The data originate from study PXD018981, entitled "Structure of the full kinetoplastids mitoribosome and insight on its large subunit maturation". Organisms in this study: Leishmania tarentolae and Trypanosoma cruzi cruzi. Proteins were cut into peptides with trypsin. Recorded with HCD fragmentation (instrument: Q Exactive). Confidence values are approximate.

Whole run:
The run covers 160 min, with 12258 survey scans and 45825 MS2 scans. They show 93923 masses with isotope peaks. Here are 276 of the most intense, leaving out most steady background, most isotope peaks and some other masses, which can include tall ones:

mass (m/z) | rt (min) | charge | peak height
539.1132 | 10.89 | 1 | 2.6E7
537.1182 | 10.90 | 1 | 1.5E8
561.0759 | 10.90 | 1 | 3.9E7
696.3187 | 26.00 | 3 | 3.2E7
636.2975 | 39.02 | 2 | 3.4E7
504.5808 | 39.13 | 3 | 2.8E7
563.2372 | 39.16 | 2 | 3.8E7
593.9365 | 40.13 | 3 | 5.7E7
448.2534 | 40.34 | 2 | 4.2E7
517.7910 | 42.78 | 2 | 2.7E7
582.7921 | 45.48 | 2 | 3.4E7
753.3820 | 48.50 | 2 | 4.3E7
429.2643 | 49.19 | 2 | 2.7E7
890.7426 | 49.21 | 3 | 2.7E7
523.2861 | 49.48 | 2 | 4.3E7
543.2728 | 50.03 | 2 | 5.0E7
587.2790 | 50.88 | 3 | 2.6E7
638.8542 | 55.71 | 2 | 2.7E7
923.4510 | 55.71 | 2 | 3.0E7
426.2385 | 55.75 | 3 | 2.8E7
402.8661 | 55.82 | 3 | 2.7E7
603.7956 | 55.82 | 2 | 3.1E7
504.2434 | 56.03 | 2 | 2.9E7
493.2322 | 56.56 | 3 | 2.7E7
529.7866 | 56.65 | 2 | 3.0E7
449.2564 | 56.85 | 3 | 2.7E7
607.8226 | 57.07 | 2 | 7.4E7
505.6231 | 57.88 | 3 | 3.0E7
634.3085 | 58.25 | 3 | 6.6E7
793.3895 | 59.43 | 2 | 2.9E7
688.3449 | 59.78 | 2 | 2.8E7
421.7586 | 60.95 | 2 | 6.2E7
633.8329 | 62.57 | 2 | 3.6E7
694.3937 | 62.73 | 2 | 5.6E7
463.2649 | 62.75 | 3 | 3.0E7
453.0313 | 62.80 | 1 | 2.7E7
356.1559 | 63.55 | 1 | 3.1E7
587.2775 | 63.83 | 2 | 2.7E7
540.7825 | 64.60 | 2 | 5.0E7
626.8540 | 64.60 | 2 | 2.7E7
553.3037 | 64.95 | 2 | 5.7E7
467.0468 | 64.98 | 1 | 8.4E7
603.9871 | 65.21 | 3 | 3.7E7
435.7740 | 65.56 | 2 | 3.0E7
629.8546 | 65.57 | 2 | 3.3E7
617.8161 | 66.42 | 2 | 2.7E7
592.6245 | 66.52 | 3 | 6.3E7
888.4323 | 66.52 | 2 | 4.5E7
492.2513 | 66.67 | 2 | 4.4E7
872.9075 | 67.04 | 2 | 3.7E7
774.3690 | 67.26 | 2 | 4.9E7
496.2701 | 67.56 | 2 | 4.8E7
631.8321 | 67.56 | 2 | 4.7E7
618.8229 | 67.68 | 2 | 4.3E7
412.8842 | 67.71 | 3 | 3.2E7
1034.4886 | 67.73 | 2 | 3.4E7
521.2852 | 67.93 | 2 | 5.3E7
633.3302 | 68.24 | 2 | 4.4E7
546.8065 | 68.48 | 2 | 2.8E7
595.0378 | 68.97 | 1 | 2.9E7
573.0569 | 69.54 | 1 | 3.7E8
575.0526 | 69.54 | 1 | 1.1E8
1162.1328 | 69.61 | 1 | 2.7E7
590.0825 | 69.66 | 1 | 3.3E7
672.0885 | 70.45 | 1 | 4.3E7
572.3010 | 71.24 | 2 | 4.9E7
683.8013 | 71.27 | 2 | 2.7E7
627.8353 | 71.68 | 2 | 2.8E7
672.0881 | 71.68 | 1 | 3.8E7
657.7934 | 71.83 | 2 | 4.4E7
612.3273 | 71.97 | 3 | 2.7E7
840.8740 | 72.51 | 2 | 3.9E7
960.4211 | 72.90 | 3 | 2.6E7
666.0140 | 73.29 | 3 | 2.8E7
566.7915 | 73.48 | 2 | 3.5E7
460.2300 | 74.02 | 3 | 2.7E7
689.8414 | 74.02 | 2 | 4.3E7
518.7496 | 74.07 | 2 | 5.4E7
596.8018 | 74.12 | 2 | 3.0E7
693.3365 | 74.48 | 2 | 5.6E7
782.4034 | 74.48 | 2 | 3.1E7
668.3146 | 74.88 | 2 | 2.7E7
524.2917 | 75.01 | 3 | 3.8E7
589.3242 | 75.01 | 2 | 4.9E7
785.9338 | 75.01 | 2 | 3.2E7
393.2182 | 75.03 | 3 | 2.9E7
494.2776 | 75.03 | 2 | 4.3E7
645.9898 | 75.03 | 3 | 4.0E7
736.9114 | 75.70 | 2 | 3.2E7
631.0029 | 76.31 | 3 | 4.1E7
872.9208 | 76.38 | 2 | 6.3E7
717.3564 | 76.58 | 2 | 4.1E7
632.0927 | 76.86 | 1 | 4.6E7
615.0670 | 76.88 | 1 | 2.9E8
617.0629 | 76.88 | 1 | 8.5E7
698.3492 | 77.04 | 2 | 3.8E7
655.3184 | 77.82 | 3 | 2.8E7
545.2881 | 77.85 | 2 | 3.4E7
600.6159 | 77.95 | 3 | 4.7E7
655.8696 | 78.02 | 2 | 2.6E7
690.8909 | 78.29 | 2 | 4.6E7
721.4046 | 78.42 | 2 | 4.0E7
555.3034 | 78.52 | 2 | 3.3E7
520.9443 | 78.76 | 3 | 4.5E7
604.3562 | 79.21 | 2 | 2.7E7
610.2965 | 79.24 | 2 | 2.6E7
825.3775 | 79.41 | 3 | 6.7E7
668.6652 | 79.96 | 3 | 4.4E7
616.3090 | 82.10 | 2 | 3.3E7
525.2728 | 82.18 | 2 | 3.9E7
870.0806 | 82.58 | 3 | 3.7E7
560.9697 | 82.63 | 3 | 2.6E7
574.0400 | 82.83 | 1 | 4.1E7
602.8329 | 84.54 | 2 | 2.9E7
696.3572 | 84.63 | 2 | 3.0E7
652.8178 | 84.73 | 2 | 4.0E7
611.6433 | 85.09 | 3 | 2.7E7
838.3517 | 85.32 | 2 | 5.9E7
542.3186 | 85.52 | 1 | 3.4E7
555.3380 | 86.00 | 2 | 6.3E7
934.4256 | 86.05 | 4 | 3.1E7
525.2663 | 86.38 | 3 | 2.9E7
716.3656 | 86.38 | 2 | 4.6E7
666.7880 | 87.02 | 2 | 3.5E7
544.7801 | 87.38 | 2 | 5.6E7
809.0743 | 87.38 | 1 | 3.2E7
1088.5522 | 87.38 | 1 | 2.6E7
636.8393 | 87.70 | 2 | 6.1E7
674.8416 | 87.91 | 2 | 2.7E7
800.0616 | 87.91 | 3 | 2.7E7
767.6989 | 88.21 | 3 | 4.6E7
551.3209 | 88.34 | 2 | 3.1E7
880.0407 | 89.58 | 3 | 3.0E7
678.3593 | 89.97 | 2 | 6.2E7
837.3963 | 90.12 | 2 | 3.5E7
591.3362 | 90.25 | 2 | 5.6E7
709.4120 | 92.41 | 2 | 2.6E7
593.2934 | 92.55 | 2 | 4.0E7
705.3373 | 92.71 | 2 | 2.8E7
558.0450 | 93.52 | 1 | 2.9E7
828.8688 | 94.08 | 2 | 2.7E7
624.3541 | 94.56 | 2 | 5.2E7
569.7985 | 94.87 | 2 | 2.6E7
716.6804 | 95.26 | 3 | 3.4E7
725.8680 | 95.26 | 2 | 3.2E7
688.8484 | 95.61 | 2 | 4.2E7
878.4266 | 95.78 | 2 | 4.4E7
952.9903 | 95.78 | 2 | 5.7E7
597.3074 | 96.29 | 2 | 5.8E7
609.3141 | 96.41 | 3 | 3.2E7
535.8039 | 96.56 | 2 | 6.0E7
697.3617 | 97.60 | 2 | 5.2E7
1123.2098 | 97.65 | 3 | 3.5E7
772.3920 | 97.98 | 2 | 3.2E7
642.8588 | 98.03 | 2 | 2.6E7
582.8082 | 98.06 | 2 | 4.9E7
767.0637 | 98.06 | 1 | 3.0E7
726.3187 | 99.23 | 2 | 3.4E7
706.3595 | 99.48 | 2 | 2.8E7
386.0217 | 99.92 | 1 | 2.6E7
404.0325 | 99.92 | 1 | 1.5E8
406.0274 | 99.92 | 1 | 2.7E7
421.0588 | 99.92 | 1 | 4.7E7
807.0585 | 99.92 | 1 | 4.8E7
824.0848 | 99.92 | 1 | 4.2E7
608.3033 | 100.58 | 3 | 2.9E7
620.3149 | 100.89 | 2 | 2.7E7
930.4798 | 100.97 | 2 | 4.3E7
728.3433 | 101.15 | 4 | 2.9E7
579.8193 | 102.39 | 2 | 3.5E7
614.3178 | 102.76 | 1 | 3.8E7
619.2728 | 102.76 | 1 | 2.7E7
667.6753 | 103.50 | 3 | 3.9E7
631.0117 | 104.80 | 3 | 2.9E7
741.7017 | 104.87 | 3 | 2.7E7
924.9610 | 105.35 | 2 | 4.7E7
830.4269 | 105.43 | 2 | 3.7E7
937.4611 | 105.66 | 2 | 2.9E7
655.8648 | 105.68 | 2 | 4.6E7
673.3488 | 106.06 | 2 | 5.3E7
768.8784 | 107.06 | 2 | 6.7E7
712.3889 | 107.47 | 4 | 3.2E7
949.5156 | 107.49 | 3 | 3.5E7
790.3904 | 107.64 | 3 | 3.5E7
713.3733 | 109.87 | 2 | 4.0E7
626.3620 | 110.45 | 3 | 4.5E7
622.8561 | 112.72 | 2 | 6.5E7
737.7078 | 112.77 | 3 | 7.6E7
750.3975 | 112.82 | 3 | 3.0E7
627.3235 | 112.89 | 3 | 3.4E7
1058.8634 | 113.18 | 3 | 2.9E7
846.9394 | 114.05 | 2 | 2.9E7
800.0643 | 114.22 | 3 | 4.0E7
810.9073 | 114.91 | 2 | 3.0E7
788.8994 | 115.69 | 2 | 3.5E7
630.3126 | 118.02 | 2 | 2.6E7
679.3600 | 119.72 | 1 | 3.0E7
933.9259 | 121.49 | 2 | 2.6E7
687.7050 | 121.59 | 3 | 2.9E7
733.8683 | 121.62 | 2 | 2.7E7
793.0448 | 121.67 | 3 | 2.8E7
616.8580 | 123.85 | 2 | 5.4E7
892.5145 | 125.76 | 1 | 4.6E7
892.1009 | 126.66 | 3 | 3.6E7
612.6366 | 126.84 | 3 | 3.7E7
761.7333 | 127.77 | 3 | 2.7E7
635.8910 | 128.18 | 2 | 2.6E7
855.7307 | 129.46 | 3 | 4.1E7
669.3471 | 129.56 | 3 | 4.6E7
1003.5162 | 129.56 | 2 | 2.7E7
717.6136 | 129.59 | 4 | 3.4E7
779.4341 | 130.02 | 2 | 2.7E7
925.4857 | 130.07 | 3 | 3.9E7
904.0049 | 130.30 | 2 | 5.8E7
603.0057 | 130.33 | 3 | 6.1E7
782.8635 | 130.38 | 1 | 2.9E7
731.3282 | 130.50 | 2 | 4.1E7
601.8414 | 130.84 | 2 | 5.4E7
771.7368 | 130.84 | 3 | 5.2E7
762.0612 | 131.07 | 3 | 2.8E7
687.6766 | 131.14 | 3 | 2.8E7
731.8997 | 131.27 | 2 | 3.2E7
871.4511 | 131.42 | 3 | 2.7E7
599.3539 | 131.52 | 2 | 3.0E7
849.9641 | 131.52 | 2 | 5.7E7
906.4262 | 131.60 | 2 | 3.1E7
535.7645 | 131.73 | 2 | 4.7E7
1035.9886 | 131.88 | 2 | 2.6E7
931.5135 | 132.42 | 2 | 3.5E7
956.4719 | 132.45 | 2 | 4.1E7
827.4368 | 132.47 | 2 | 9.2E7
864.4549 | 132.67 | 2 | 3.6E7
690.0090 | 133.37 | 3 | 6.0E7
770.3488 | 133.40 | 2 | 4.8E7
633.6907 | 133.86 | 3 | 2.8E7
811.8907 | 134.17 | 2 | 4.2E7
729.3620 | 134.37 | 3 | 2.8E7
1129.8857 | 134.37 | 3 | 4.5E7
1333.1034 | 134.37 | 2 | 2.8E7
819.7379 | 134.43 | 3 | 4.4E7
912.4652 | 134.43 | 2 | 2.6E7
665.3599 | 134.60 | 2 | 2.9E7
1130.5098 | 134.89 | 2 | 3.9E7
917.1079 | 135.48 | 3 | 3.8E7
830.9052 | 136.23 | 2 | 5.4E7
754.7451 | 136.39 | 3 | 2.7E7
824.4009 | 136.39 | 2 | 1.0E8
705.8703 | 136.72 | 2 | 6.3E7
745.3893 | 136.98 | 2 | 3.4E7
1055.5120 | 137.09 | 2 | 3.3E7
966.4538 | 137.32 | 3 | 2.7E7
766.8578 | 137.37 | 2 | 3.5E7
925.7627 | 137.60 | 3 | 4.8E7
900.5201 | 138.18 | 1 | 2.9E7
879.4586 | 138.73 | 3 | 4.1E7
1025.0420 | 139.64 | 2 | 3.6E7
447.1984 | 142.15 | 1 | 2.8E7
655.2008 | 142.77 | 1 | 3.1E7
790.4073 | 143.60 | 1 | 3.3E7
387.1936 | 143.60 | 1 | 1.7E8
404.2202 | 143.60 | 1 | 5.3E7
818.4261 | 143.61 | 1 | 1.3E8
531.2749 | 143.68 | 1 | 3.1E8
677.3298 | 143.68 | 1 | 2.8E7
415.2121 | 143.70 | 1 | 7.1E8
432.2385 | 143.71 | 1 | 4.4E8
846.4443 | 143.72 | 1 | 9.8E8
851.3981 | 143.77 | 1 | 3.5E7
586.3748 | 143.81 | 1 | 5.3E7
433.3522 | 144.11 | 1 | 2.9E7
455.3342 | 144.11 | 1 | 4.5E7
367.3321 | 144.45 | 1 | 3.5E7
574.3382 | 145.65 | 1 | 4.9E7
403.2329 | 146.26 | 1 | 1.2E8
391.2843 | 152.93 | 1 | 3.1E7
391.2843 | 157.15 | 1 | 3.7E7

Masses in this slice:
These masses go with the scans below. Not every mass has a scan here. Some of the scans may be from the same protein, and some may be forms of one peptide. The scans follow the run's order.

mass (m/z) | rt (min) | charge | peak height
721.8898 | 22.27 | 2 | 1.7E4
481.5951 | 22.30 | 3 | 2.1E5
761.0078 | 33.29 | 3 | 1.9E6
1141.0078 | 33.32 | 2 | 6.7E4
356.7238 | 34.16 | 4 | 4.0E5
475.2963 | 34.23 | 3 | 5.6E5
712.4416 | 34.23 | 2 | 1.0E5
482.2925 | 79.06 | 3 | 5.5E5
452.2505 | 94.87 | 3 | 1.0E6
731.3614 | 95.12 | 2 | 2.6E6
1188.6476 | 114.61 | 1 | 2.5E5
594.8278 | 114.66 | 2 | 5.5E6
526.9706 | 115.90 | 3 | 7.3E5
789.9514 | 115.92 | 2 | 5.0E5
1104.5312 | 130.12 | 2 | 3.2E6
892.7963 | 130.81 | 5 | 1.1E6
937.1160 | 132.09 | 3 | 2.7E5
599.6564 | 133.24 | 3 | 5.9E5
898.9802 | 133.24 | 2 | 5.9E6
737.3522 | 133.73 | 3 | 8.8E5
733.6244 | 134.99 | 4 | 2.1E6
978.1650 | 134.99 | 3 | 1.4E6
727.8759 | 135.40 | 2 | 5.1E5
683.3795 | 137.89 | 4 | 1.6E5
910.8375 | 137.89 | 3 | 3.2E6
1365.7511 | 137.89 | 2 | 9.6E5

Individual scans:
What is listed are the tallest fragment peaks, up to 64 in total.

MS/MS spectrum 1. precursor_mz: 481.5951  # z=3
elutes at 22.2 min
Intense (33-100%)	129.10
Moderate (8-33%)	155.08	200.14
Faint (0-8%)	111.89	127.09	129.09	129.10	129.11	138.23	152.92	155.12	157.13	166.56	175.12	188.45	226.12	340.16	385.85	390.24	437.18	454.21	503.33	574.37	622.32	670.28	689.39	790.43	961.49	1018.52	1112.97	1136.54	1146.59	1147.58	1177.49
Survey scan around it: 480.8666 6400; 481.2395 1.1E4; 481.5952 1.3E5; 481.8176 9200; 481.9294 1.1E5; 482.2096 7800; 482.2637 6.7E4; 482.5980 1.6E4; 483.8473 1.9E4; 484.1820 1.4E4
Likeliest peptide: AKPGAGGNTDALSKR
Certainty: high
Source protein: Uncharacterized protein (LtaPh_0304900, A0A640KCT2)
Fragment matches: 129.11 -> imm R, 175.12 -> y1, 200.14 -> b2, 226.12 -> internal PGA, 340.16 -> internal PGAGG, 390.24 -> y3, 454.21 -> internal PGAGGN, 503.33 -> y4, 574.37 -> y5, 622.32 -> y13^2+, 689.39 -> y6, 790.43 -> y7, 1018.52 -> y10, 1146.59 -> y12

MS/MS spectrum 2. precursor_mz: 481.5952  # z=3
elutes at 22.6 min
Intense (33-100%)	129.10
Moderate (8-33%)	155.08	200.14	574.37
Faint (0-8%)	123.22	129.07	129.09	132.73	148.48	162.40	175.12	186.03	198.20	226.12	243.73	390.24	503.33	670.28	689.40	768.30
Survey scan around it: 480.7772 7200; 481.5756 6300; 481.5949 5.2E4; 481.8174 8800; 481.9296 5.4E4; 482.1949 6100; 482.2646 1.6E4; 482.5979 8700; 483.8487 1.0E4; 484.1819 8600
Same precursor as scan 1 and at about the same time. Recurring here: that scan's b2, y1, y3, y4, y5 and y6.
Likeliest peptide: AKPGAGGNTDALSKR
Certainty: fairly high
Source protein: Uncharacterized protein (LtaPh_0304900, A0A640KCT2)
Fragment matches: 175.12 -> y1, 200.14 -> b2, 226.12 -> internal PGA, 390.24 -> y3, 503.33 -> y4, 574.37 -> y5, 689.40 -> y6

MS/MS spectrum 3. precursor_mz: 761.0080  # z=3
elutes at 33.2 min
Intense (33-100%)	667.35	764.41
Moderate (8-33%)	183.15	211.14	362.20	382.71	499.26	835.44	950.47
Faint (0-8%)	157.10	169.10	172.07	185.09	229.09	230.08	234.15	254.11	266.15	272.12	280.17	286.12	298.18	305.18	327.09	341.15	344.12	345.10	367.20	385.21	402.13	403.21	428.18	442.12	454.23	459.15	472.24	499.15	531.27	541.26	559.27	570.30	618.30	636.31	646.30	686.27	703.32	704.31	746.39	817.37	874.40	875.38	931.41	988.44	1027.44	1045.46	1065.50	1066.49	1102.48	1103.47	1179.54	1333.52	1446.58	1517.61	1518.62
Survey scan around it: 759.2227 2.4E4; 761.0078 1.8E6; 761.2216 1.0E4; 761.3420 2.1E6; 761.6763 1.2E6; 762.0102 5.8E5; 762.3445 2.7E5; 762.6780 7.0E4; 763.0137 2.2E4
Likeliest peptide: LPSSSSSGGGGGGGGNDDAPPAHGASK
Certainty: fairly high
Alternative assignments: PLSSSSSGGGGGGGGNDDAPPAHGASK [very low]
These differ by one swap of neighbours.
Source protein: Uncharacterized protein (LtaPh_0304900, A0A640KCT2)
Fragment matches (best match): 157.10 -> internal PS-CO, 169.10 -> internal AP, 172.07 -> internal GN, 183.15 -> a2, 185.09 -> internal PS, 211.14 -> b2, 229.09 -> internal GGN, 230.08 -> internal ND, 234.15 -> y2, 254.11 -> internal PSS-H2O, 266.15 -> internal APP, 272.12 -> internal PSS, 280.17 -> b3-H2O, 286.12 -> internal GGGN, 298.18 -> b3, 305.18 -> y3, 344.12 -> internal GGND, 345.10 -> internal NDD, 362.20 -> y4, 367.20 -> b4-H2O, 382.71 -> y8^2+, 385.21 -> b4, 402.13 -> internal GNDD, 403.21 -> internal PPAH, 454.23 -> b5-H2O, 472.24 -> b5, 499.26 -> y5, 531.27 -> internal PPAHGA, 541.26 -> b6-H2O, 559.27 -> b6, 570.30 -> y6, 646.30 -> b7, 667.35 -> y7, 703.32 -> b8, 746.39 -> y8-H2O, 764.41 -> y8, 817.37 -> b10, 835.44 -> y9, 874.40 -> b11, 931.41 -> b12, 950.47 -> y10, 988.44 -> b13, 1027.44 -> b14-H2O, 1045.46 -> b14, 1065.50 -> y11, 1102.48 -> b15, 1179.54 -> y12, 1446.58 -> b18, 1517.61 -> b19, 1518.62 -> b19 isotope

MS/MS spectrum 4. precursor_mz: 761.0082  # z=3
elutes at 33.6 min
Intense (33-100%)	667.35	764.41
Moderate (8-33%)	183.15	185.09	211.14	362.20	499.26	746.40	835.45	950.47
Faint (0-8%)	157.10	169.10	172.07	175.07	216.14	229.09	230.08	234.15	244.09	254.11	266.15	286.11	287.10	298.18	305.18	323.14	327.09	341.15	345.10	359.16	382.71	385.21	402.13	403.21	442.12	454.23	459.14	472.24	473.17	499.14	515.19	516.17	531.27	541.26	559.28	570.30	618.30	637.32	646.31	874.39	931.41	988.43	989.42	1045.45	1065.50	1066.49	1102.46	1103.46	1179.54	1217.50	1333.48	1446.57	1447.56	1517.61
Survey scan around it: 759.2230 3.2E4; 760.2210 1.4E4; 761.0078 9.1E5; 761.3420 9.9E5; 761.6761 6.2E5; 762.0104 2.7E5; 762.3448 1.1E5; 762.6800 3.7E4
Same precursor as scan 3 and at about the same time. Recurring here: scan 3's y6, y7, y8, y8^2+, y9, y10, y11 and y12.
Likeliest peptide: LPSSSSSGGGGGGGGNDDAPPAHGASK
Certainty: fairly high
Source protein: Uncharacterized protein (LtaPh_0304900, A0A640KCT2)
Fragment matches: 157.10 -> internal PS-CO, 169.10 -> internal AP, 172.07 -> internal GN, 175.07 -> internal SS, 183.15 -> a2, 185.09 -> internal PS, 211.14 -> b2, 216.14 -> y2-H2O, 229.09 -> internal GGN, 230.08 -> internal ND, 234.15 -> y2, 266.15 -> internal APP, 286.11 -> internal GGGN, 287.10 -> internal GND, 298.18 -> b3, 305.18 -> y3, 345.10 -> internal NDD, 359.16 -> internal PSSS, 362.20 -> y4, 382.71 -> y8^2+, 385.21 -> b4, 402.13 -> internal GNDD, 403.21 -> internal PPAH, 454.23 -> b5-H2O, 472.24 -> b5, 499.26 -> y5, 531.27 -> internal PPAHGA, 541.26 -> b6-H2O, 559.28 -> b6, 570.30 -> y6, 646.31 -> b7, 667.35 -> y7, 746.40 -> y8-H2O, 764.41 -> y8, 835.45 -> y9, 874.39 -> b11, 931.41 -> b12, 950.47 -> y10, 988.43 -> b13, 1045.45 -> b14, 1065.50 -> y11, 1179.54 -> y12, 1446.57 -> b18, 1517.61 -> b19

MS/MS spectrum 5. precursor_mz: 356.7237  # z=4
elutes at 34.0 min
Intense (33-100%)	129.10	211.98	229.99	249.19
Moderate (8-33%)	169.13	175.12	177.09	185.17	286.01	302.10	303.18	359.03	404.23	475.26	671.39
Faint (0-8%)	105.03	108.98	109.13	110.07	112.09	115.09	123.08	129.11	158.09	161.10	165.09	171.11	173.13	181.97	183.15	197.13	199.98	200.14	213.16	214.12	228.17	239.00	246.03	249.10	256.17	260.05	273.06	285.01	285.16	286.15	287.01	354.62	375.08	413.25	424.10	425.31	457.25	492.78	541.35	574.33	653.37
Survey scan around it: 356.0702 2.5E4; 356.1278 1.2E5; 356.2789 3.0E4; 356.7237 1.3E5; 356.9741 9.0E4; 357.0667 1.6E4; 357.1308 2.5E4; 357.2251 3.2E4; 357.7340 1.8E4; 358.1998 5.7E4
Likeliest peptide: LVKVNAKPVATQR
Certainty: high
Source protein: Uncharacterized protein (LtaPh_0304900, A0A640KCT2)
Fragment matches: 112.09 -> imm R-NH3, 129.11 -> imm R, 158.09 -> y1-NH3, 175.12 -> y1, 185.17 -> a2, 213.16 -> b2, 285.16 -> internal VNA, 286.15 -> y2-NH3, 303.18 -> y2, 404.23 -> y3, 413.25 -> internal KVNA, 457.25 -> y4-H2O, 475.26 -> y4, 492.78 -> y9^2+, 574.33 -> y5, 653.37 -> y6-H2O, 671.39 -> y6

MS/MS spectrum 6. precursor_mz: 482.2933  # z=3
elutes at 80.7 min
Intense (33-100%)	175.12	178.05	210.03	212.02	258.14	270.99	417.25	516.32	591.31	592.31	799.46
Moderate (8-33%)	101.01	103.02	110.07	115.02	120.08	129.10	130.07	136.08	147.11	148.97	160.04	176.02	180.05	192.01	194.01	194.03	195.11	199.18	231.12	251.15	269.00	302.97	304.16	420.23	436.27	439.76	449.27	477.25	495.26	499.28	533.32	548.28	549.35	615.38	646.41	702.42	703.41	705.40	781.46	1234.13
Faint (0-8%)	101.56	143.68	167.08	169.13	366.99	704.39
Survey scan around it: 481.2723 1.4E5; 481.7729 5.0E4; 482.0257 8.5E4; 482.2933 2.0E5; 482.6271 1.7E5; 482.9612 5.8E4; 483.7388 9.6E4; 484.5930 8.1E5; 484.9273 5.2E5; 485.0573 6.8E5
Likeliest peptide: GKHLLPPSVVLER
Certainty: high
Source protein: Uncharacterized protein (LtaPh_0304900, A0A640KCT2)
Fragment matches: 110.07 -> imm H, 175.12 -> y1, 304.16 -> y2, 417.25 -> y3, 436.27 -> b4, 439.76 -> y8-H2O^2+, 499.28 -> y4-NH3, 516.32 -> y4, 549.35 -> b5, 615.38 -> y5, 646.41 -> b6, 702.42 -> y6, 781.46 -> y7-H2O, 799.46 -> y7

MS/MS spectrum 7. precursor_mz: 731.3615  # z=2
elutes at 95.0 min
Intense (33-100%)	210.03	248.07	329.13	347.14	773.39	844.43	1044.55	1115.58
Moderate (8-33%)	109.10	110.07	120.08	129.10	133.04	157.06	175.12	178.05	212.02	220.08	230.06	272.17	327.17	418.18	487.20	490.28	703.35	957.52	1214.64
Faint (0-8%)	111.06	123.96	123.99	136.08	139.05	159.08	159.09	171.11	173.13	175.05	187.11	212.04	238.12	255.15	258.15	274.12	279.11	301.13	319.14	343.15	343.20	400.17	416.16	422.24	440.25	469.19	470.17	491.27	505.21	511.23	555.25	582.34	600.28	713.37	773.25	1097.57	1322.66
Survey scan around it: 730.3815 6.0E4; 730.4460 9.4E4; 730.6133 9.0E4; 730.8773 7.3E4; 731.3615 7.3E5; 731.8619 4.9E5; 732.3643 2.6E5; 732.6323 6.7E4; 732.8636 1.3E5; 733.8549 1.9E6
Likeliest peptide: C[+57.0215]SVASIAPGEAFPR
Certainty: high
Source protein: Uncharacterized protein (LtaPh_0304900, A0A640KCT2)
Fragment matches: 120.08 -> imm F, 133.04 -> a1, 159.08 -> internal AS, 171.11 -> internal VA, 175.12 -> y1, 187.11 -> internal SV, 220.08 -> a2, 230.06 -> b2-H2O, 248.07 -> b2, 255.15 -> y2-NH3, 258.15 -> internal SVA, 272.17 -> y2, 319.14 -> a3, 329.13 -> b3-H2O, 343.20 -> internal ASIA, 347.14 -> b3, 400.17 -> b4-H2O, 418.18 -> b4, 487.20 -> b5-H2O, 490.28 -> y4, 505.21 -> b5, 600.28 -> b6-H2O, 773.39 -> y7, 844.43 -> y8, 957.52 -> y9, 1044.55 -> y10, 1097.57 -> y11-H2O, 1115.58 -> y11

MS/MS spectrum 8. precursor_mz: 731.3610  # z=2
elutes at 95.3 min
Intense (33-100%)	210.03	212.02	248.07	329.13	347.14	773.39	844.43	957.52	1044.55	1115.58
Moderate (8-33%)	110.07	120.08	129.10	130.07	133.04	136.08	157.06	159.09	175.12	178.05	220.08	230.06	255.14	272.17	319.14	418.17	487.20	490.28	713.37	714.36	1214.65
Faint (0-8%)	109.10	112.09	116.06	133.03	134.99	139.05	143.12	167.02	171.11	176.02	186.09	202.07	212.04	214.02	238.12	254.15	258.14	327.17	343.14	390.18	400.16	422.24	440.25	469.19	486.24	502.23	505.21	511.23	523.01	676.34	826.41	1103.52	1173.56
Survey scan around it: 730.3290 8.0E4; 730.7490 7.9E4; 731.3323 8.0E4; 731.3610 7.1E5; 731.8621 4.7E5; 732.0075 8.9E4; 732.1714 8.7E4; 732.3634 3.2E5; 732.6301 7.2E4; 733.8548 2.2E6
The same precursor as scan 7 and at about the same time. The peaks in common include scan 7's y1, y2, y4, y7, y8, y9, y10 and y11.
Likeliest peptide: C[+57.0215]SVASIAPGEAFPR
Certainty: high
Source protein: Uncharacterized protein (LtaPh_0304900, A0A640KCT2)
Fragment matches: 112.09 -> imm R-NH3, 120.08 -> imm F, 133.04 -> a1, 143.12 -> internal VA-CO, 171.11 -> internal VA, 175.12 -> y1, 220.08 -> a2, 230.06 -> b2-H2O, 248.07 -> b2, 255.14 -> y2-NH3, 258.14 -> internal SVA, 272.17 -> y2, 319.14 -> a3, 329.13 -> b3-H2O, 347.14 -> b3, 390.18 -> a4, 400.16 -> b4-H2O, 418.17 -> b4, 487.20 -> b5-H2O, 490.28 -> y4, 502.23 -> internal PGEAF, 505.21 -> b5, 676.34 -> y6, 773.39 -> y7, 844.43 -> y8, 957.52 -> y9, 1044.55 -> y10, 1115.58 -> y11, 1214.65 -> y12

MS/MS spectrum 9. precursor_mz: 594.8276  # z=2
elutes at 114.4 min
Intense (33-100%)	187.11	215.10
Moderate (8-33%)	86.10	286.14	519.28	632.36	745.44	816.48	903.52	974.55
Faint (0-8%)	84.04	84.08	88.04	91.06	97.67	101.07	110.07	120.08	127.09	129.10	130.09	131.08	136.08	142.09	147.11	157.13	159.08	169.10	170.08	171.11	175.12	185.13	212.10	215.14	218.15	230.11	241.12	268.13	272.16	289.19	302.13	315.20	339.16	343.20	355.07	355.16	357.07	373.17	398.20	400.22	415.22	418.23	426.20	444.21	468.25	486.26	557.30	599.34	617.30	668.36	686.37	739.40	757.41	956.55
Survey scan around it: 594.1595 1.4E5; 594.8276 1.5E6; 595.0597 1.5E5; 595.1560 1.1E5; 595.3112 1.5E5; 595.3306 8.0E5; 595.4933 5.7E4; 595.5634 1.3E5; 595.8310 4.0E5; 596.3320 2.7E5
Likeliest peptide: DVASALLTEAAK
Certainty: high
Source protein: Uncharacterized protein (LtaPh_0304900, A0A640KCT2)
Fragment matches: 84.04 -> imm E-H2O, 84.08 -> imm K-NH3, 86.10 -> imm L/I, 88.04 -> a1, 129.10 -> y1-H2O, 130.09 -> y1-NH3, 131.08 -> internal AS-CO, 147.11 -> y1, 157.13 -> internal AL-CO, 159.08 -> internal AS, 171.11 -> internal VA, 185.13 -> internal AL, 187.11 -> a2, 212.10 -> internal ASA-H2O, 215.10 -> b2, 215.14 -> internal LT, 218.15 -> y2, 230.11 -> internal ASA, 268.13 -> b3-H2O, 272.16 -> y3-NH3, 286.14 -> b3, 289.19 -> y3, 302.13 -> internal TEA, 343.20 -> internal ASAL, 355.16 -> b4-H2O, 373.17 -> b4, 400.22 -> y4-H2O, 415.22 -> internal LTEA, 418.23 -> y4, 426.20 -> b5-H2O, 444.21 -> b5, 519.28 -> y5, 557.30 -> b6, 632.36 -> y6, 745.44 -> y7, 816.48 -> y8, 903.52 -> y9, 956.55 -> y10-H2O, 974.55 -> y10

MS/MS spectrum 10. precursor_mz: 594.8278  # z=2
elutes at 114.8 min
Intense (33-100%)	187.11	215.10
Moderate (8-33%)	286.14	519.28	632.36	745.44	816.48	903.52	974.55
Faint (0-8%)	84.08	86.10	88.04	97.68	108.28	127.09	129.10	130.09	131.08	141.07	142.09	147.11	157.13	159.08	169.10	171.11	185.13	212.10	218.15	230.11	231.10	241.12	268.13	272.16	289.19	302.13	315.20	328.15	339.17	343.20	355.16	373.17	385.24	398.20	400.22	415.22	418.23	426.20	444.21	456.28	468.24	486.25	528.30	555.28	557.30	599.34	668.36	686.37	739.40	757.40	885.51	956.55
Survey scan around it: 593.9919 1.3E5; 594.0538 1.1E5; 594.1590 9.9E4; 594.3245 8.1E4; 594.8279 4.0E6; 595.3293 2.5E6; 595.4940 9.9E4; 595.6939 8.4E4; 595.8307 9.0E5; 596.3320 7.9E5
Same precursor as scan 9 and at about the same time. Recurring here: scan 9's y3, y4, y5, y6, y7, y8, y9 and y10.
Likeliest peptide: DVASALLTEAAK
Certainty: high
Source protein: Uncharacterized protein (LtaPh_0304900, A0A640KCT2)
Fragment matches: 84.08 -> imm K-NH3, 86.10 -> imm L/I, 88.04 -> a1, 129.10 -> y1-H2O, 130.09 -> y1-NH3, 131.08 -> internal AS-CO, 141.07 -> internal AS-H2O, 147.11 -> y1, 157.13 -> internal AL-CO, 159.08 -> internal AS, 171.11 -> internal VA, 185.13 -> internal AL, 187.11 -> a2, 212.10 -> internal ASA-H2O, 215.10 -> b2, 218.15 -> y2, 230.11 -> internal ASA, 231.10 -> internal TE, 268.13 -> b3-H2O, 272.16 -> y3-NH3, 286.14 -> b3, 289.19 -> y3, 302.13 -> internal TEA, 343.20 -> internal ASAL, 355.16 -> b4-H2O, 373.17 -> b4, 385.24 -> internal SALL, 400.22 -> y4-H2O, 415.22 -> internal LTEA, 418.23 -> y4, 426.20 -> b5-H2O, 444.21 -> b5, 519.28 -> y5, 528.30 -> y11-H2O^2+, 632.36 -> y6, 745.44 -> y7, 816.48 -> y8, 903.52 -> y9, 956.55 -> y10-H2O, 974.55 -> y10

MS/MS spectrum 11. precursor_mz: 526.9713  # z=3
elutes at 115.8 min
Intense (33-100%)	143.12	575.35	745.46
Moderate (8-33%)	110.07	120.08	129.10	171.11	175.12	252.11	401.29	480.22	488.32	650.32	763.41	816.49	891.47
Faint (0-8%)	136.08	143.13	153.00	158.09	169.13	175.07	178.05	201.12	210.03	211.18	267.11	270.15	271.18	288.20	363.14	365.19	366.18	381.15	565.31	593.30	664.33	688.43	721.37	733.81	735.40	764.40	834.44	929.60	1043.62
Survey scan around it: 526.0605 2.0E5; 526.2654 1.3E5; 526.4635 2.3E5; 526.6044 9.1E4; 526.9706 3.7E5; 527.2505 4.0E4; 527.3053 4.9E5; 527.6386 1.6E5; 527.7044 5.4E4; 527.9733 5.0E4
Likeliest peptide: AVVEHNLAGLSSLLR
Certainty: high
Source protein: Uncharacterized protein (LtaPh_0304900, A0A640KCT2)
Fragment matches: 110.07 -> imm H, 143.12 -> a2, 158.09 -> y1-NH3, 171.11 -> b2, 175.07 -> internal SS, 175.12 -> y1, 201.12 -> internal LS, 252.11 -> internal HN, 267.11 -> internal EH, 271.18 -> y2-NH3, 288.20 -> y2, 363.14 -> internal EHN-H2O, 365.19 -> internal HNL, 366.18 -> internal VEH, 381.15 -> internal EHN, 401.29 -> y3, 480.22 -> internal VEHN, 488.32 -> y4, 575.35 -> y5, 650.32 -> b6, 688.43 -> y6, 745.46 -> y7, 763.41 -> b7, 816.49 -> y8, 834.44 -> b8, 891.47 -> b9, 1043.62 -> y10

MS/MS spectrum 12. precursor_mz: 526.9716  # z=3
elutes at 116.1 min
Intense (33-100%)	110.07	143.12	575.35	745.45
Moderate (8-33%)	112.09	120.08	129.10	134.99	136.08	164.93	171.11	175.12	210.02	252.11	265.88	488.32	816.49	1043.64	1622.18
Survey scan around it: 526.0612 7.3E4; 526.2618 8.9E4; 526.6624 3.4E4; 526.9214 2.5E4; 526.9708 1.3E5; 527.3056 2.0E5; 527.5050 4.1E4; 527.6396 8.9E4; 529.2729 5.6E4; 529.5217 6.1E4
Same precursor as scan 11 and at about the same time. The peaks in common include that scan's b2, y1, y4, y5, y7, y8 and y10.
Likeliest peptide: AVVEHNLAGLSSLLR
Certainty: high
Source protein: Uncharacterized protein (LtaPh_0304900, A0A640KCT2)
Fragment matches: 110.07 -> imm H, 112.09 -> imm R-NH3, 143.12 -> a2, 171.11 -> b2, 175.12 -> y1, 252.11 -> internal HN, 488.32 -> y4, 575.35 -> y5, 745.45 -> y7, 816.49 -> y8, 1043.64 -> y10

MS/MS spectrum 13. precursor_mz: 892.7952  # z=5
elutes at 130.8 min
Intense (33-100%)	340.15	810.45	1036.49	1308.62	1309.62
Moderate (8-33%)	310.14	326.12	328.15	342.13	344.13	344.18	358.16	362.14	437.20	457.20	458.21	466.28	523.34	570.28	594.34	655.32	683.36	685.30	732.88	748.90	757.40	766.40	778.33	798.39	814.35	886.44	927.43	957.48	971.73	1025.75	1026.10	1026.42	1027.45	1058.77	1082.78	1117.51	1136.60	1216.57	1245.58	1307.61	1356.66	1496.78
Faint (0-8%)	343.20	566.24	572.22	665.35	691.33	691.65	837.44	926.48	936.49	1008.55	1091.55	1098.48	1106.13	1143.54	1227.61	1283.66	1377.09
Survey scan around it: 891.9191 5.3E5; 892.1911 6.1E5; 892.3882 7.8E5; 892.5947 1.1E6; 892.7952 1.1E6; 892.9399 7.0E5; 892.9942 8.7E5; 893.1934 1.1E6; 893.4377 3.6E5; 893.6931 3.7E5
Likeliest peptide: ELDPETELLTAAVYC[+57.0215]STC[+57.0215]YNRDHDTQEQC[+57.0215]AEYQYKR via the M+3 peak
Certainty: medium
Alternative assignments: ELDPETELLTAAVYC[+57.0215]STC[+57.0215]YN[+0.9840]RDHDTQEQC[+57.0215]AEYQYKR via the M+2 peak [very low]
Either deamidation, or the instrument picked a heavier isotope.
Source protein: Uncharacterized protein (LtaPh_0304900, A0A640KCT2)
Fragment matches (best match): 310.14 -> internal PET-H2O, 328.15 -> internal PET, 340.15 -> b3-H2O, 342.13 -> internal DPE, 343.20 -> internal TAAV, 344.18 -> internal TEL, 358.16 -> b3, 437.20 -> b4-H2O, 466.28 -> y3, 566.24 -> b5-H2O, 570.28 -> internal PETEL, 594.34 -> y4, 683.36 -> internal PETELL, 685.30 -> b6, 757.40 -> y5, 814.35 -> b7, 886.44 -> y6, 927.43 -> b8, 957.48 -> y7, 1025.75 -> y23^3+, 1058.77 -> y24^3+, 1106.13 -> y26^3+, 1117.51 -> y8, 1245.58 -> y9, 1283.66 -> b12

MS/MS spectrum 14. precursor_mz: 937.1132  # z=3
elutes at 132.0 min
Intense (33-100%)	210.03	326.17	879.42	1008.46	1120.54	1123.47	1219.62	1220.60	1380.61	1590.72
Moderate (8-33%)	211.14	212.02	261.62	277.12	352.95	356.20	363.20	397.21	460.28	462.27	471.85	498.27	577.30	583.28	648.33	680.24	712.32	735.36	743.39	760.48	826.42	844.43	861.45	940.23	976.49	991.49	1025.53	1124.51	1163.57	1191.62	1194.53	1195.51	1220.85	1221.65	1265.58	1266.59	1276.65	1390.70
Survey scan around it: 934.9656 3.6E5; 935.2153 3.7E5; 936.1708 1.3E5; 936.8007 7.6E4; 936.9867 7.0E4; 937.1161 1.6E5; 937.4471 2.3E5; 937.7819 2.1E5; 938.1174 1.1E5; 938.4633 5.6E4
Likeliest peptide: SREAWLTFEVPIDAADEGSSADVSTR
Certainty: high
Source protein: Uncharacterized protein (LtaPh_0304900, A0A640KCT2)
Fragment matches: 211.14 -> internal PI, 277.12 -> internal FE, 326.17 -> internal EVP, 363.20 -> y3, 397.21 -> internal PIDA, 462.27 -> y4, 577.30 -> y5, 583.28 -> internal PIDAAD, 648.33 -> y6, 735.36 -> y7, 743.39 -> b6, 826.42 -> b7-H2O, 844.43 -> b7, 879.42 -> y9, 991.49 -> b8, 1008.46 -> y10, 1120.54 -> b9, 1123.47 -> y11, 1191.62 -> a10, 1194.53 -> y12, 1219.62 -> b10, 1265.58 -> y13, 1266.59 -> y13 isotope, 1380.61 -> y14, 1590.72 -> y16

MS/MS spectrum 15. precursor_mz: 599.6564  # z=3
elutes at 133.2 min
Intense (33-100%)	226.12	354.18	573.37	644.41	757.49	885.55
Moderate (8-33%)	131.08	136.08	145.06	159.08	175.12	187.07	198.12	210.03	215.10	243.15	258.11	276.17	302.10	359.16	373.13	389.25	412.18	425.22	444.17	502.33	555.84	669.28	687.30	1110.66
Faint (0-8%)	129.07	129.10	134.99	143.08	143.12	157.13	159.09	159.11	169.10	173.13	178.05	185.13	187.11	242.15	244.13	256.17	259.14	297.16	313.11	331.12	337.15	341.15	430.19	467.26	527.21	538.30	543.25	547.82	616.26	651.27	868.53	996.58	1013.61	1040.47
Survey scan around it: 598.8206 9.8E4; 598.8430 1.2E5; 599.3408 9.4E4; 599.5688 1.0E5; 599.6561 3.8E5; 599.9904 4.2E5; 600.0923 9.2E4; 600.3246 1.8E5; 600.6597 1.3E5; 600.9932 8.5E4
Likeliest peptide: GSVDADAAPQQLAALLTR
Certainty: high
Source protein: Uncharacterized protein (LtaPh_0304900, A0A640KCT2)
Fragment matches: 143.08 -> internal AA, 145.06 -> b2, 157.13 -> internal LA-CO, 159.08 -> internal DA-CO, 159.11 -> internal SV-CO, 169.10 -> internal AP, 175.12 -> y1, 185.13 -> internal LA, 187.07 -> internal DA, 187.11 -> internal SV, 215.10 -> internal VD, 226.12 -> b3-H2O, 242.15 -> internal QL, 244.13 -> b3, 256.17 -> internal LAA, 258.11 -> internal ADA, 259.14 -> y2-NH3, 276.17 -> y2, 297.16 -> internal APQ, 302.10 -> internal DAD, 341.15 -> b4-H2O, 354.18 -> internal PQQ, 359.16 -> b4, 373.13 -> internal DADA, 389.25 -> y3, 412.18 -> b5-H2O, 425.22 -> internal APQQ, 430.19 -> b5, 467.26 -> internal PQQL, 502.33 -> y4, 527.21 -> b6-H2O, 538.30 -> internal PQQLA, 555.84 -> y10^2+, 573.37 -> y5, 616.26 -> b7, 644.41 -> y6, 669.28 -> b8-H2O, 687.30 -> b8, 757.49 -> y7, 868.53 -> y8-NH3, 885.55 -> y8, 996.58 -> y9-NH3, 1013.61 -> y9, 1040.47 -> b11, 1110.66 -> y10

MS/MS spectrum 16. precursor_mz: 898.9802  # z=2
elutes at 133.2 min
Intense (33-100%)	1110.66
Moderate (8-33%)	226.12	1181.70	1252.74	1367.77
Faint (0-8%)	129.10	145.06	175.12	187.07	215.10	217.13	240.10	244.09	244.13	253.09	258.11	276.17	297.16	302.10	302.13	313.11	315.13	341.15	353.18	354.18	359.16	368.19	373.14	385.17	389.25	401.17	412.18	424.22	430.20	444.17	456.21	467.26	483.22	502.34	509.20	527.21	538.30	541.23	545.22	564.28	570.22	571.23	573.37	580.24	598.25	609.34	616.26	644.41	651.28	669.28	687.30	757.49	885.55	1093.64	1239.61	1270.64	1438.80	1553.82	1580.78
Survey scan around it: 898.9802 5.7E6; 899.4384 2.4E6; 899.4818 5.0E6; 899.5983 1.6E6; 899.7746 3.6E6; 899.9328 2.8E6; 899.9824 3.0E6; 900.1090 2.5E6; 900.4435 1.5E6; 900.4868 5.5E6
The same neutral mass as scan 15, at another charge and at about the same time. The peaks in common include scan 15's y2, y3, y4, y5, y6, y7, y8 and y10.
Likeliest peptide: GSVDADAAPQQLAALLTR
Certainty: high
Source protein: Uncharacterized protein (LtaPh_0304900, A0A640KCT2)
Fragment matches: 145.06 -> b2, 175.12 -> y1, 187.07 -> internal DA, 215.10 -> internal VD, 226.12 -> b3-H2O, 244.13 -> b3, 258.11 -> internal ADA, 276.17 -> y2, 297.16 -> internal APQ, 302.10 -> internal DAD, 302.13 -> internal SVD, 341.15 -> b4-H2O, 354.18 -> internal PQQ, 359.16 -> b4, 368.19 -> internal AAPQ, 373.14 -> internal DADA, 389.25 -> y3, 401.17 -> internal VDAD, 412.18 -> b5-H2O, 430.20 -> b5, 467.26 -> internal PQQL, 502.34 -> y4, 527.21 -> b6-H2O, 538.30 -> internal PQQLA, 545.22 -> b6, 573.37 -> y5, 598.25 -> b7-H2O, 609.34 -> internal PQQLAA, 616.26 -> b7, 644.41 -> y6, 669.28 -> b8-H2O, 687.30 -> b8, 757.49 -> y7, 885.55 -> y8, 1093.64 -> y10-NH3, 1110.66 -> y10, 1181.70 -> y11, 1252.74 -> y12, 1367.77 -> y13, 1438.80 -> y14, 1553.82 -> y15

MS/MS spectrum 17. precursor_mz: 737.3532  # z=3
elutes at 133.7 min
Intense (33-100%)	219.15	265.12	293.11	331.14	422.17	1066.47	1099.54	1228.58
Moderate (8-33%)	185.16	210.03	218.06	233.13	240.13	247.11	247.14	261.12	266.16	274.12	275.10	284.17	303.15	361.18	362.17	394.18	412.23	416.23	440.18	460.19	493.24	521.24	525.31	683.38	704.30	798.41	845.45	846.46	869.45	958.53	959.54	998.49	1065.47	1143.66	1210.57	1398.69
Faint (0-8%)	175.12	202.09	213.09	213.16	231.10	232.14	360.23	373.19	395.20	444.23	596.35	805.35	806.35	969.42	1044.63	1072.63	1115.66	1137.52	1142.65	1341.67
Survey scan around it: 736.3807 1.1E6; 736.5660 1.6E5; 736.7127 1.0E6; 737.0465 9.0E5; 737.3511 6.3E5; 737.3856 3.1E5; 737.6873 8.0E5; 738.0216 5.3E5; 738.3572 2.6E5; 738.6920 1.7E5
Likeliest peptide: EYFVLC[+57.0215]GIETEADSALQHK
Certainty: high
Source protein: Uncharacterized protein (LtaPh_0304900, A0A640KCT2)
Fragment matches: 185.16 -> internal VL-CO, 213.09 -> internal ET-H2O, 213.16 -> internal VL, 218.06 -> internal C[+57.0215]G, 219.15 -> internal FV-CO, 231.10 -> internal ET, 247.14 -> internal FV, 265.12 -> a2, 266.16 -> y2-H2O, 274.12 -> internal LC[+57.0215], 275.10 -> b2-H2O, 284.17 -> y2, 293.11 -> b2, 331.14 -> internal LC[+57.0215]G, 360.23 -> internal FVL, 373.19 -> internal VLC[+57.0215], 395.20 -> y3-NH3, 412.23 -> y3, 422.17 -> b3-H2O, 440.18 -> b3, 444.23 -> internal LC[+57.0215]GI, 460.19 -> internal C[+57.0215]GIE, 521.24 -> b4-H2O, 525.31 -> y4, 596.35 -> y5, 683.38 -> y6, 798.41 -> y7, 869.45 -> y8, 998.49 -> y9, 1099.54 -> y10, 1210.57 -> y11-H2O, 1228.58 -> y11, 1341.67 -> y12, 1398.69 -> y13

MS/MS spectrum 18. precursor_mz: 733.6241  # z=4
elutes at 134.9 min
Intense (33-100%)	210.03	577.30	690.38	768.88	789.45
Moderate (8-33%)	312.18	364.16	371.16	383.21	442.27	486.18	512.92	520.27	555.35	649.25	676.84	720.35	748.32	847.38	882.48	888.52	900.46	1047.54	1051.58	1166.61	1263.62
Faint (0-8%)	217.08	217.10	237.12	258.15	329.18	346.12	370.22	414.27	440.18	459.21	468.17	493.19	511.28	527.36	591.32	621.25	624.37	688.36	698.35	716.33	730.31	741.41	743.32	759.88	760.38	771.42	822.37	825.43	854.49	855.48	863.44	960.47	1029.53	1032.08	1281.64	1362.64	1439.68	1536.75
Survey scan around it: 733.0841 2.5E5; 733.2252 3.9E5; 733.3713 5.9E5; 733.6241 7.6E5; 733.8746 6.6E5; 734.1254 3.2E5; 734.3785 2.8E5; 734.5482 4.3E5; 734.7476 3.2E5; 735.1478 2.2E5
Likeliest peptide: LASGILSEEFFSIPSADDYVVLGHAHR via the M+1 peak
Certainty: high
Source protein: Uncharacterized protein (LtaPh_0304900, A0A640KCT2)
Fragment matches: 258.15 -> internal SGI, 312.18 -> y2, 329.18 -> b4, 346.12 -> internal SEE, 371.16 -> internal PSAD, 383.21 -> y3, 414.27 -> a5, 442.27 -> b5, 459.21 -> internal LSEE, 486.18 -> internal PSADD, 493.19 -> internal SEEF, 512.92 -> y14^3+, 520.27 -> y4, 527.36 -> a6, 555.35 -> b6, 577.30 -> y5, 624.37 -> b7-H2O, 649.25 -> internal PSADDY, 676.84 -> y12^2+, 690.38 -> y6, 720.35 -> y13^2+, 759.88 -> y14-H2O^2+, 760.38 -> y14-H2O^2+ isotope, 768.88 -> y14^2+, 771.42 -> b8, 789.45 -> y7, 825.43 -> y15^2+, 888.52 -> y8, 900.46 -> b9, 1029.53 -> b10-H2O, 1047.54 -> b10, 1051.58 -> y9, 1166.61 -> y10, 1263.62 -> b12-H2O, 1281.64 -> b12, 1536.75 -> y14

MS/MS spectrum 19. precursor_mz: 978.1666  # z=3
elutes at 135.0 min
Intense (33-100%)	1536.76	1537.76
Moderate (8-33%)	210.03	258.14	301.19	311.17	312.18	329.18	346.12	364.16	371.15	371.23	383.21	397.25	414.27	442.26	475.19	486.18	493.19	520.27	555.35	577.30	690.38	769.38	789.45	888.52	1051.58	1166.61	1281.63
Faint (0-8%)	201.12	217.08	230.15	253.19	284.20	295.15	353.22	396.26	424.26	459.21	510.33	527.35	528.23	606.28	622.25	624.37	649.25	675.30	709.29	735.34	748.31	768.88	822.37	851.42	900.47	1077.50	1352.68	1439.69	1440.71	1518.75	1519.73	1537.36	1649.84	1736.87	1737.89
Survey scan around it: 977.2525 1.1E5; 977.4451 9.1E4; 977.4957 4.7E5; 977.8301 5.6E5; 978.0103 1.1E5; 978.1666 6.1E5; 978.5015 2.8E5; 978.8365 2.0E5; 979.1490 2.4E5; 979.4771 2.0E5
Likeliest peptide: LASGILSEEFFSIPSADDYVVLGHAHR via the M+2 peak
Certainty: high
Source protein: Uncharacterized protein (LtaPh_0304900, A0A640KCT2)
Fragment matches: 201.12 -> internal LS, 217.08 -> internal SE, 258.14 -> internal SGI, 284.20 -> internal GIL, 295.15 -> internal FF, 301.19 -> a4, 311.17 -> b4-H2O, 312.18 -> y2, 329.18 -> b4, 346.12 -> internal SEE, 371.15 -> internal PSAD, 371.23 -> internal SGIL, 383.21 -> y3, 414.27 -> a5, 424.26 -> b5-H2O, 442.26 -> b5, 459.21 -> internal LSEE, 486.18 -> internal PSADD, 493.19 -> internal SEEF, 520.27 -> y4, 527.35 -> a6, 555.35 -> b6, 577.30 -> y5, 624.37 -> b7-H2O, 649.25 -> internal PSADDY, 690.38 -> y6, 768.88 -> y14^2+, 769.38 -> y14^2+ isotope, 789.45 -> y7, 888.52 -> y8, 900.47 -> b9, 1051.58 -> y9, 1166.61 -> y10, 1281.63 -> b12, 1352.68 -> y12, 1439.69 -> y13, 1518.75 -> y14-H2O, 1519.73 -> y14-NH3, 1536.76 -> y14, 1537.76 -> y14 isotope, 1649.84 -> b16, 1736.87 -> y16, 1737.89 -> y16 isotope

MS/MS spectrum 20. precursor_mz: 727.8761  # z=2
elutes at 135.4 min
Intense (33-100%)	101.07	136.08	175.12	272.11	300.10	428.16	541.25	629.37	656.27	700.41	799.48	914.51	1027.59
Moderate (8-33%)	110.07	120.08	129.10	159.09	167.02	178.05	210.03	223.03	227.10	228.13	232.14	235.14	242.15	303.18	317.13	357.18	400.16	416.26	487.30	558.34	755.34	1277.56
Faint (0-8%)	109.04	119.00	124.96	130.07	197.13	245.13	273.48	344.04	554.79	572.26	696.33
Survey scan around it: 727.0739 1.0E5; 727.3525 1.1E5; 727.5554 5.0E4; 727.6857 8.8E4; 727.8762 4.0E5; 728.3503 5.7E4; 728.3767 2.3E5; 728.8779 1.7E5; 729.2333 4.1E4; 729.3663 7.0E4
Likeliest peptide: C[+39.9949]GVQLDVAAAALQR
Certainty: medium
Source protein: Uncharacterized protein (LtaPh_0304900, A0A640KCT2), if the peptide is right
Fragment matches: 101.07 -> imm Q, 175.12 -> y1, 228.13 -> internal VQ, 242.15 -> internal QL, 272.11 -> a3, 300.10 -> b3, 303.18 -> y2, 357.18 -> internal QLD, 400.16 -> a4, 416.26 -> y3, 428.16 -> b4, 487.30 -> y4, 541.25 -> b5, 558.34 -> y5, 629.37 -> y6, 656.27 -> b6, 700.41 -> y7, 755.34 -> b7, 799.48 -> y8, 914.51 -> y9, 1027.59 -> y10

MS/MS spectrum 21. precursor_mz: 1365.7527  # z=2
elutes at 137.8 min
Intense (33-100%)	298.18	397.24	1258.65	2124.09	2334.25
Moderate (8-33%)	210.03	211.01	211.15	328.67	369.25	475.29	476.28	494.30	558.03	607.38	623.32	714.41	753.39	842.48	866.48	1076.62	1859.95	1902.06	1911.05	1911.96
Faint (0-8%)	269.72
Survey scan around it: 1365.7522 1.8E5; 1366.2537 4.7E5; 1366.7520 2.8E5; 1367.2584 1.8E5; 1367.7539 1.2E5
Likeliest peptide: SPLVPLPPATLAMALPTSMGAPAASQLK
Certainty: fairly high
Source protein: Uncharacterized protein (LtaPh_0304900, A0A640KCT2)
Fragment matches: 211.15 -> internal PL, 298.18 -> b3, 369.25 -> a4, 397.24 -> b4, 475.29 -> y4, 476.28 -> b5-H2O, 494.30 -> b5, 607.38 -> b6, 714.41 -> y7, 842.48 -> y9, 1258.65 -> y13, 2124.09 -> y22, 2334.25 -> y24

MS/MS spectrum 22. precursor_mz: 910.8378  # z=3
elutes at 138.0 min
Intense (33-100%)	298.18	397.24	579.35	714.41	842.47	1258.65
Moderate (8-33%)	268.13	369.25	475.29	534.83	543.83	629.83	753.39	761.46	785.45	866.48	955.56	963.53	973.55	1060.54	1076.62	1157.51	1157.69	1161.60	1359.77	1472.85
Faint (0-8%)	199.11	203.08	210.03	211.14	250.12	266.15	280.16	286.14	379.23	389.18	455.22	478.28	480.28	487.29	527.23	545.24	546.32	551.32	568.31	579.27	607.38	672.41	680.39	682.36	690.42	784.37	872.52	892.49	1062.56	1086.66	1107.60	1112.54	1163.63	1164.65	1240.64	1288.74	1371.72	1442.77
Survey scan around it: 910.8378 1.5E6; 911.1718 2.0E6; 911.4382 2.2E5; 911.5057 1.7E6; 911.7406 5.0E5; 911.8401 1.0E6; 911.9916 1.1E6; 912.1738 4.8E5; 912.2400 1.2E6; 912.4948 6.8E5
Same neutral mass as scan 21, at another charge and at about the same time. Recurring here: scan 21's b3, b4, b6, y4, y7, y9 and y13.
Likeliest peptide: SPLVPLPPATLAMALPTSMGAPAASQLK
Certainty: high
Source protein: Uncharacterized protein (LtaPh_0304900, A0A640KCT2)
Fragment matches: 199.11 -> internal PT, 203.08 -> internal AM, 211.14 -> internal PL, 266.15 -> internal PPA, 268.13 -> internal PTS-H2O, 280.16 -> b3-H2O, 286.14 -> internal PTS, 298.18 -> b3, 369.25 -> a4, 379.23 -> b4-H2O, 397.24 -> b4, 455.22 -> internal PAASQ, 475.29 -> y4, 480.28 -> internal PPATL, 545.24 -> internal PTSMGA, 546.32 -> y5, 551.32 -> internal PPATLA, 568.31 -> internal PAASQL, 607.38 -> b6, 629.83 -> y13^2+, 714.41 -> y7, 785.45 -> y8, 842.47 -> y9, 872.52 -> b9, 955.56 -> b10-H2O, 1060.54 -> y11, 1062.56 -> y22^2+, 1086.66 -> b11, 1157.69 -> b12, 1161.60 -> y12, 1240.64 -> y13-H2O, 1258.65 -> y13, 1288.74 -> b13, 1359.77 -> b14, 1371.72 -> y14, 1442.77 -> y15, 1472.85 -> b15

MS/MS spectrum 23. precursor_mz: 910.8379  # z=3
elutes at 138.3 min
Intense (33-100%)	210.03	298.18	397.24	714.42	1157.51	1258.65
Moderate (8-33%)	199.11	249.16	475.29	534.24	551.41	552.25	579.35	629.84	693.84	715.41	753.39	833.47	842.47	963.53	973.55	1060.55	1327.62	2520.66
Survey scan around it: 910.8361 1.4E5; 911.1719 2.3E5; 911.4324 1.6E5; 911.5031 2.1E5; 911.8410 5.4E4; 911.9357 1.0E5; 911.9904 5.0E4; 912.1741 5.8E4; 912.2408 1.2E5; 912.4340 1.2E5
Same precursor as scan 22 and at about the same time. Recurring here: that scan's b3, b4, y4, y7, y9, y11 and y13.
Likeliest peptide: SPLVPLPPATLAMALPTSMGAPAASQLK
Certainty: fairly high
Source protein: Uncharacterized protein (LtaPh_0304900, A0A640KCT2)
Fragment matches: 199.11 -> internal PT, 298.18 -> b3, 397.24 -> b4, 475.29 -> y4, 714.42 -> y7, 842.47 -> y9, 1060.55 -> y11, 1258.65 -> y13

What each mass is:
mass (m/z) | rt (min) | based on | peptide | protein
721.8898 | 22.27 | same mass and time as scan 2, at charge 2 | AKPGAGGNTDALSKR | Uncharacterized protein (A0A640KCT2)
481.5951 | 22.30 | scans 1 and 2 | AKPGAGGNTDALSKR | Uncharacterized protein (A0A640KCT2)
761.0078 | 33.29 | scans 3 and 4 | LPSSSSSGGGGGGGGNDDAPPAHGASK | Uncharacterized protein (A0A640KCT2)
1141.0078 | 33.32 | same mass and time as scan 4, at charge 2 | LPSSSSSGGGGGGGGNDDAPPAHGASK | Uncharacterized protein (A0A640KCT2)
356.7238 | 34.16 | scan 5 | LVKVNAKPVATQR | Uncharacterized protein (A0A640KCT2)
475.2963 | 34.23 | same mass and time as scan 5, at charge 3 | LVKVNAKPVATQR | Uncharacterized protein (A0A640KCT2)
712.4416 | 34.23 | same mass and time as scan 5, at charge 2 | LVKVNAKPVATQR | Uncharacterized protein (A0A640KCT2)
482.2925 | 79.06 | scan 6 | GKHLLPPSVVLER | Uncharacterized protein (A0A640KCT2)
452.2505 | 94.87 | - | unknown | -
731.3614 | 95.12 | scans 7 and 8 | C[+57.0215]SVASIAPGEAFPR | Uncharacterized protein (A0A640KCT2)
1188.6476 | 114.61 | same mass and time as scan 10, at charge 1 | DVASALLTEAAK | Uncharacterized protein (A0A640KCT2)
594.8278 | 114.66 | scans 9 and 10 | DVASALLTEAAK | Uncharacterized protein (A0A640KCT2)
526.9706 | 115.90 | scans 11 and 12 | AVVEHNLAGLSSLLR | Uncharacterized protein (A0A640KCT2)
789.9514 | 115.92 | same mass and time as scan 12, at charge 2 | AVVEHNLAGLSSLLR | Uncharacterized protein (A0A640KCT2)
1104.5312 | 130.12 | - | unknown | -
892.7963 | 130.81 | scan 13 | ELDPETELLTAAVYC[+57.0215]STC[+57.0215]YNRDHDTQEQC[+57.0215]AEYQYKR via the M+3 peak (uncertain) | Uncharacterized protein (A0A640KCT2)
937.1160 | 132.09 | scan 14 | SREAWLTFEVPIDAADEGSSADVSTR | Uncharacterized protein (A0A640KCT2)
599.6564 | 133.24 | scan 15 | GSVDADAAPQQLAALLTR | Uncharacterized protein (A0A640KCT2)
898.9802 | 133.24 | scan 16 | GSVDADAAPQQLAALLTR | Uncharacterized protein (A0A640KCT2)
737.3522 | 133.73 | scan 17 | EYFVLC[+57.0215]GIETEADSALQHK | Uncharacterized protein (A0A640KCT2)
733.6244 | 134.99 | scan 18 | LASGILSEEFFSIPSADDYVVLGHAHR via the M+1 peak | Uncharacterized protein (A0A640KCT2)
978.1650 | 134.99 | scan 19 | LASGILSEEFFSIPSADDYVVLGHAHR via the M+2 peak | Uncharacterized protein (A0A640KCT2)
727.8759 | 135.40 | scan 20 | C[+39.9949]GVQLDVAAAALQR (uncertain) | Uncharacterized protein (A0A640KCT2), if the peptide is right
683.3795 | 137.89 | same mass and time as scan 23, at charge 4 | SPLVPLPPATLAMALPTSMGAPAASQLK | Uncharacterized protein (A0A640KCT2)
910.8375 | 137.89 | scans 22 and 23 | SPLVPLPPATLAMALPTSMGAPAASQLK | Uncharacterized protein (A0A640KCT2)
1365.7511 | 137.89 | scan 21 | SPLVPLPPATLAMALPTSMGAPAASQLK | Uncharacterized protein (A0A640KCT2)

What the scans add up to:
- Scans 1, 2, 3, 4, 5, 6, 7, 8, 9, 10, 11, 12, 13, 14, 15, 16, 17, 18, 19, 21, 22 and 23: 13 peptides of Uncharacterized protein (LtaPh_0304900, A0A640KCT2). These scans cover residues 952-964, 971-997, 1026-1059, 1066-1101, 1270-1315, 1321-1386 and 1494-1534 of its 2162 residues. Scan 20 may belong here too.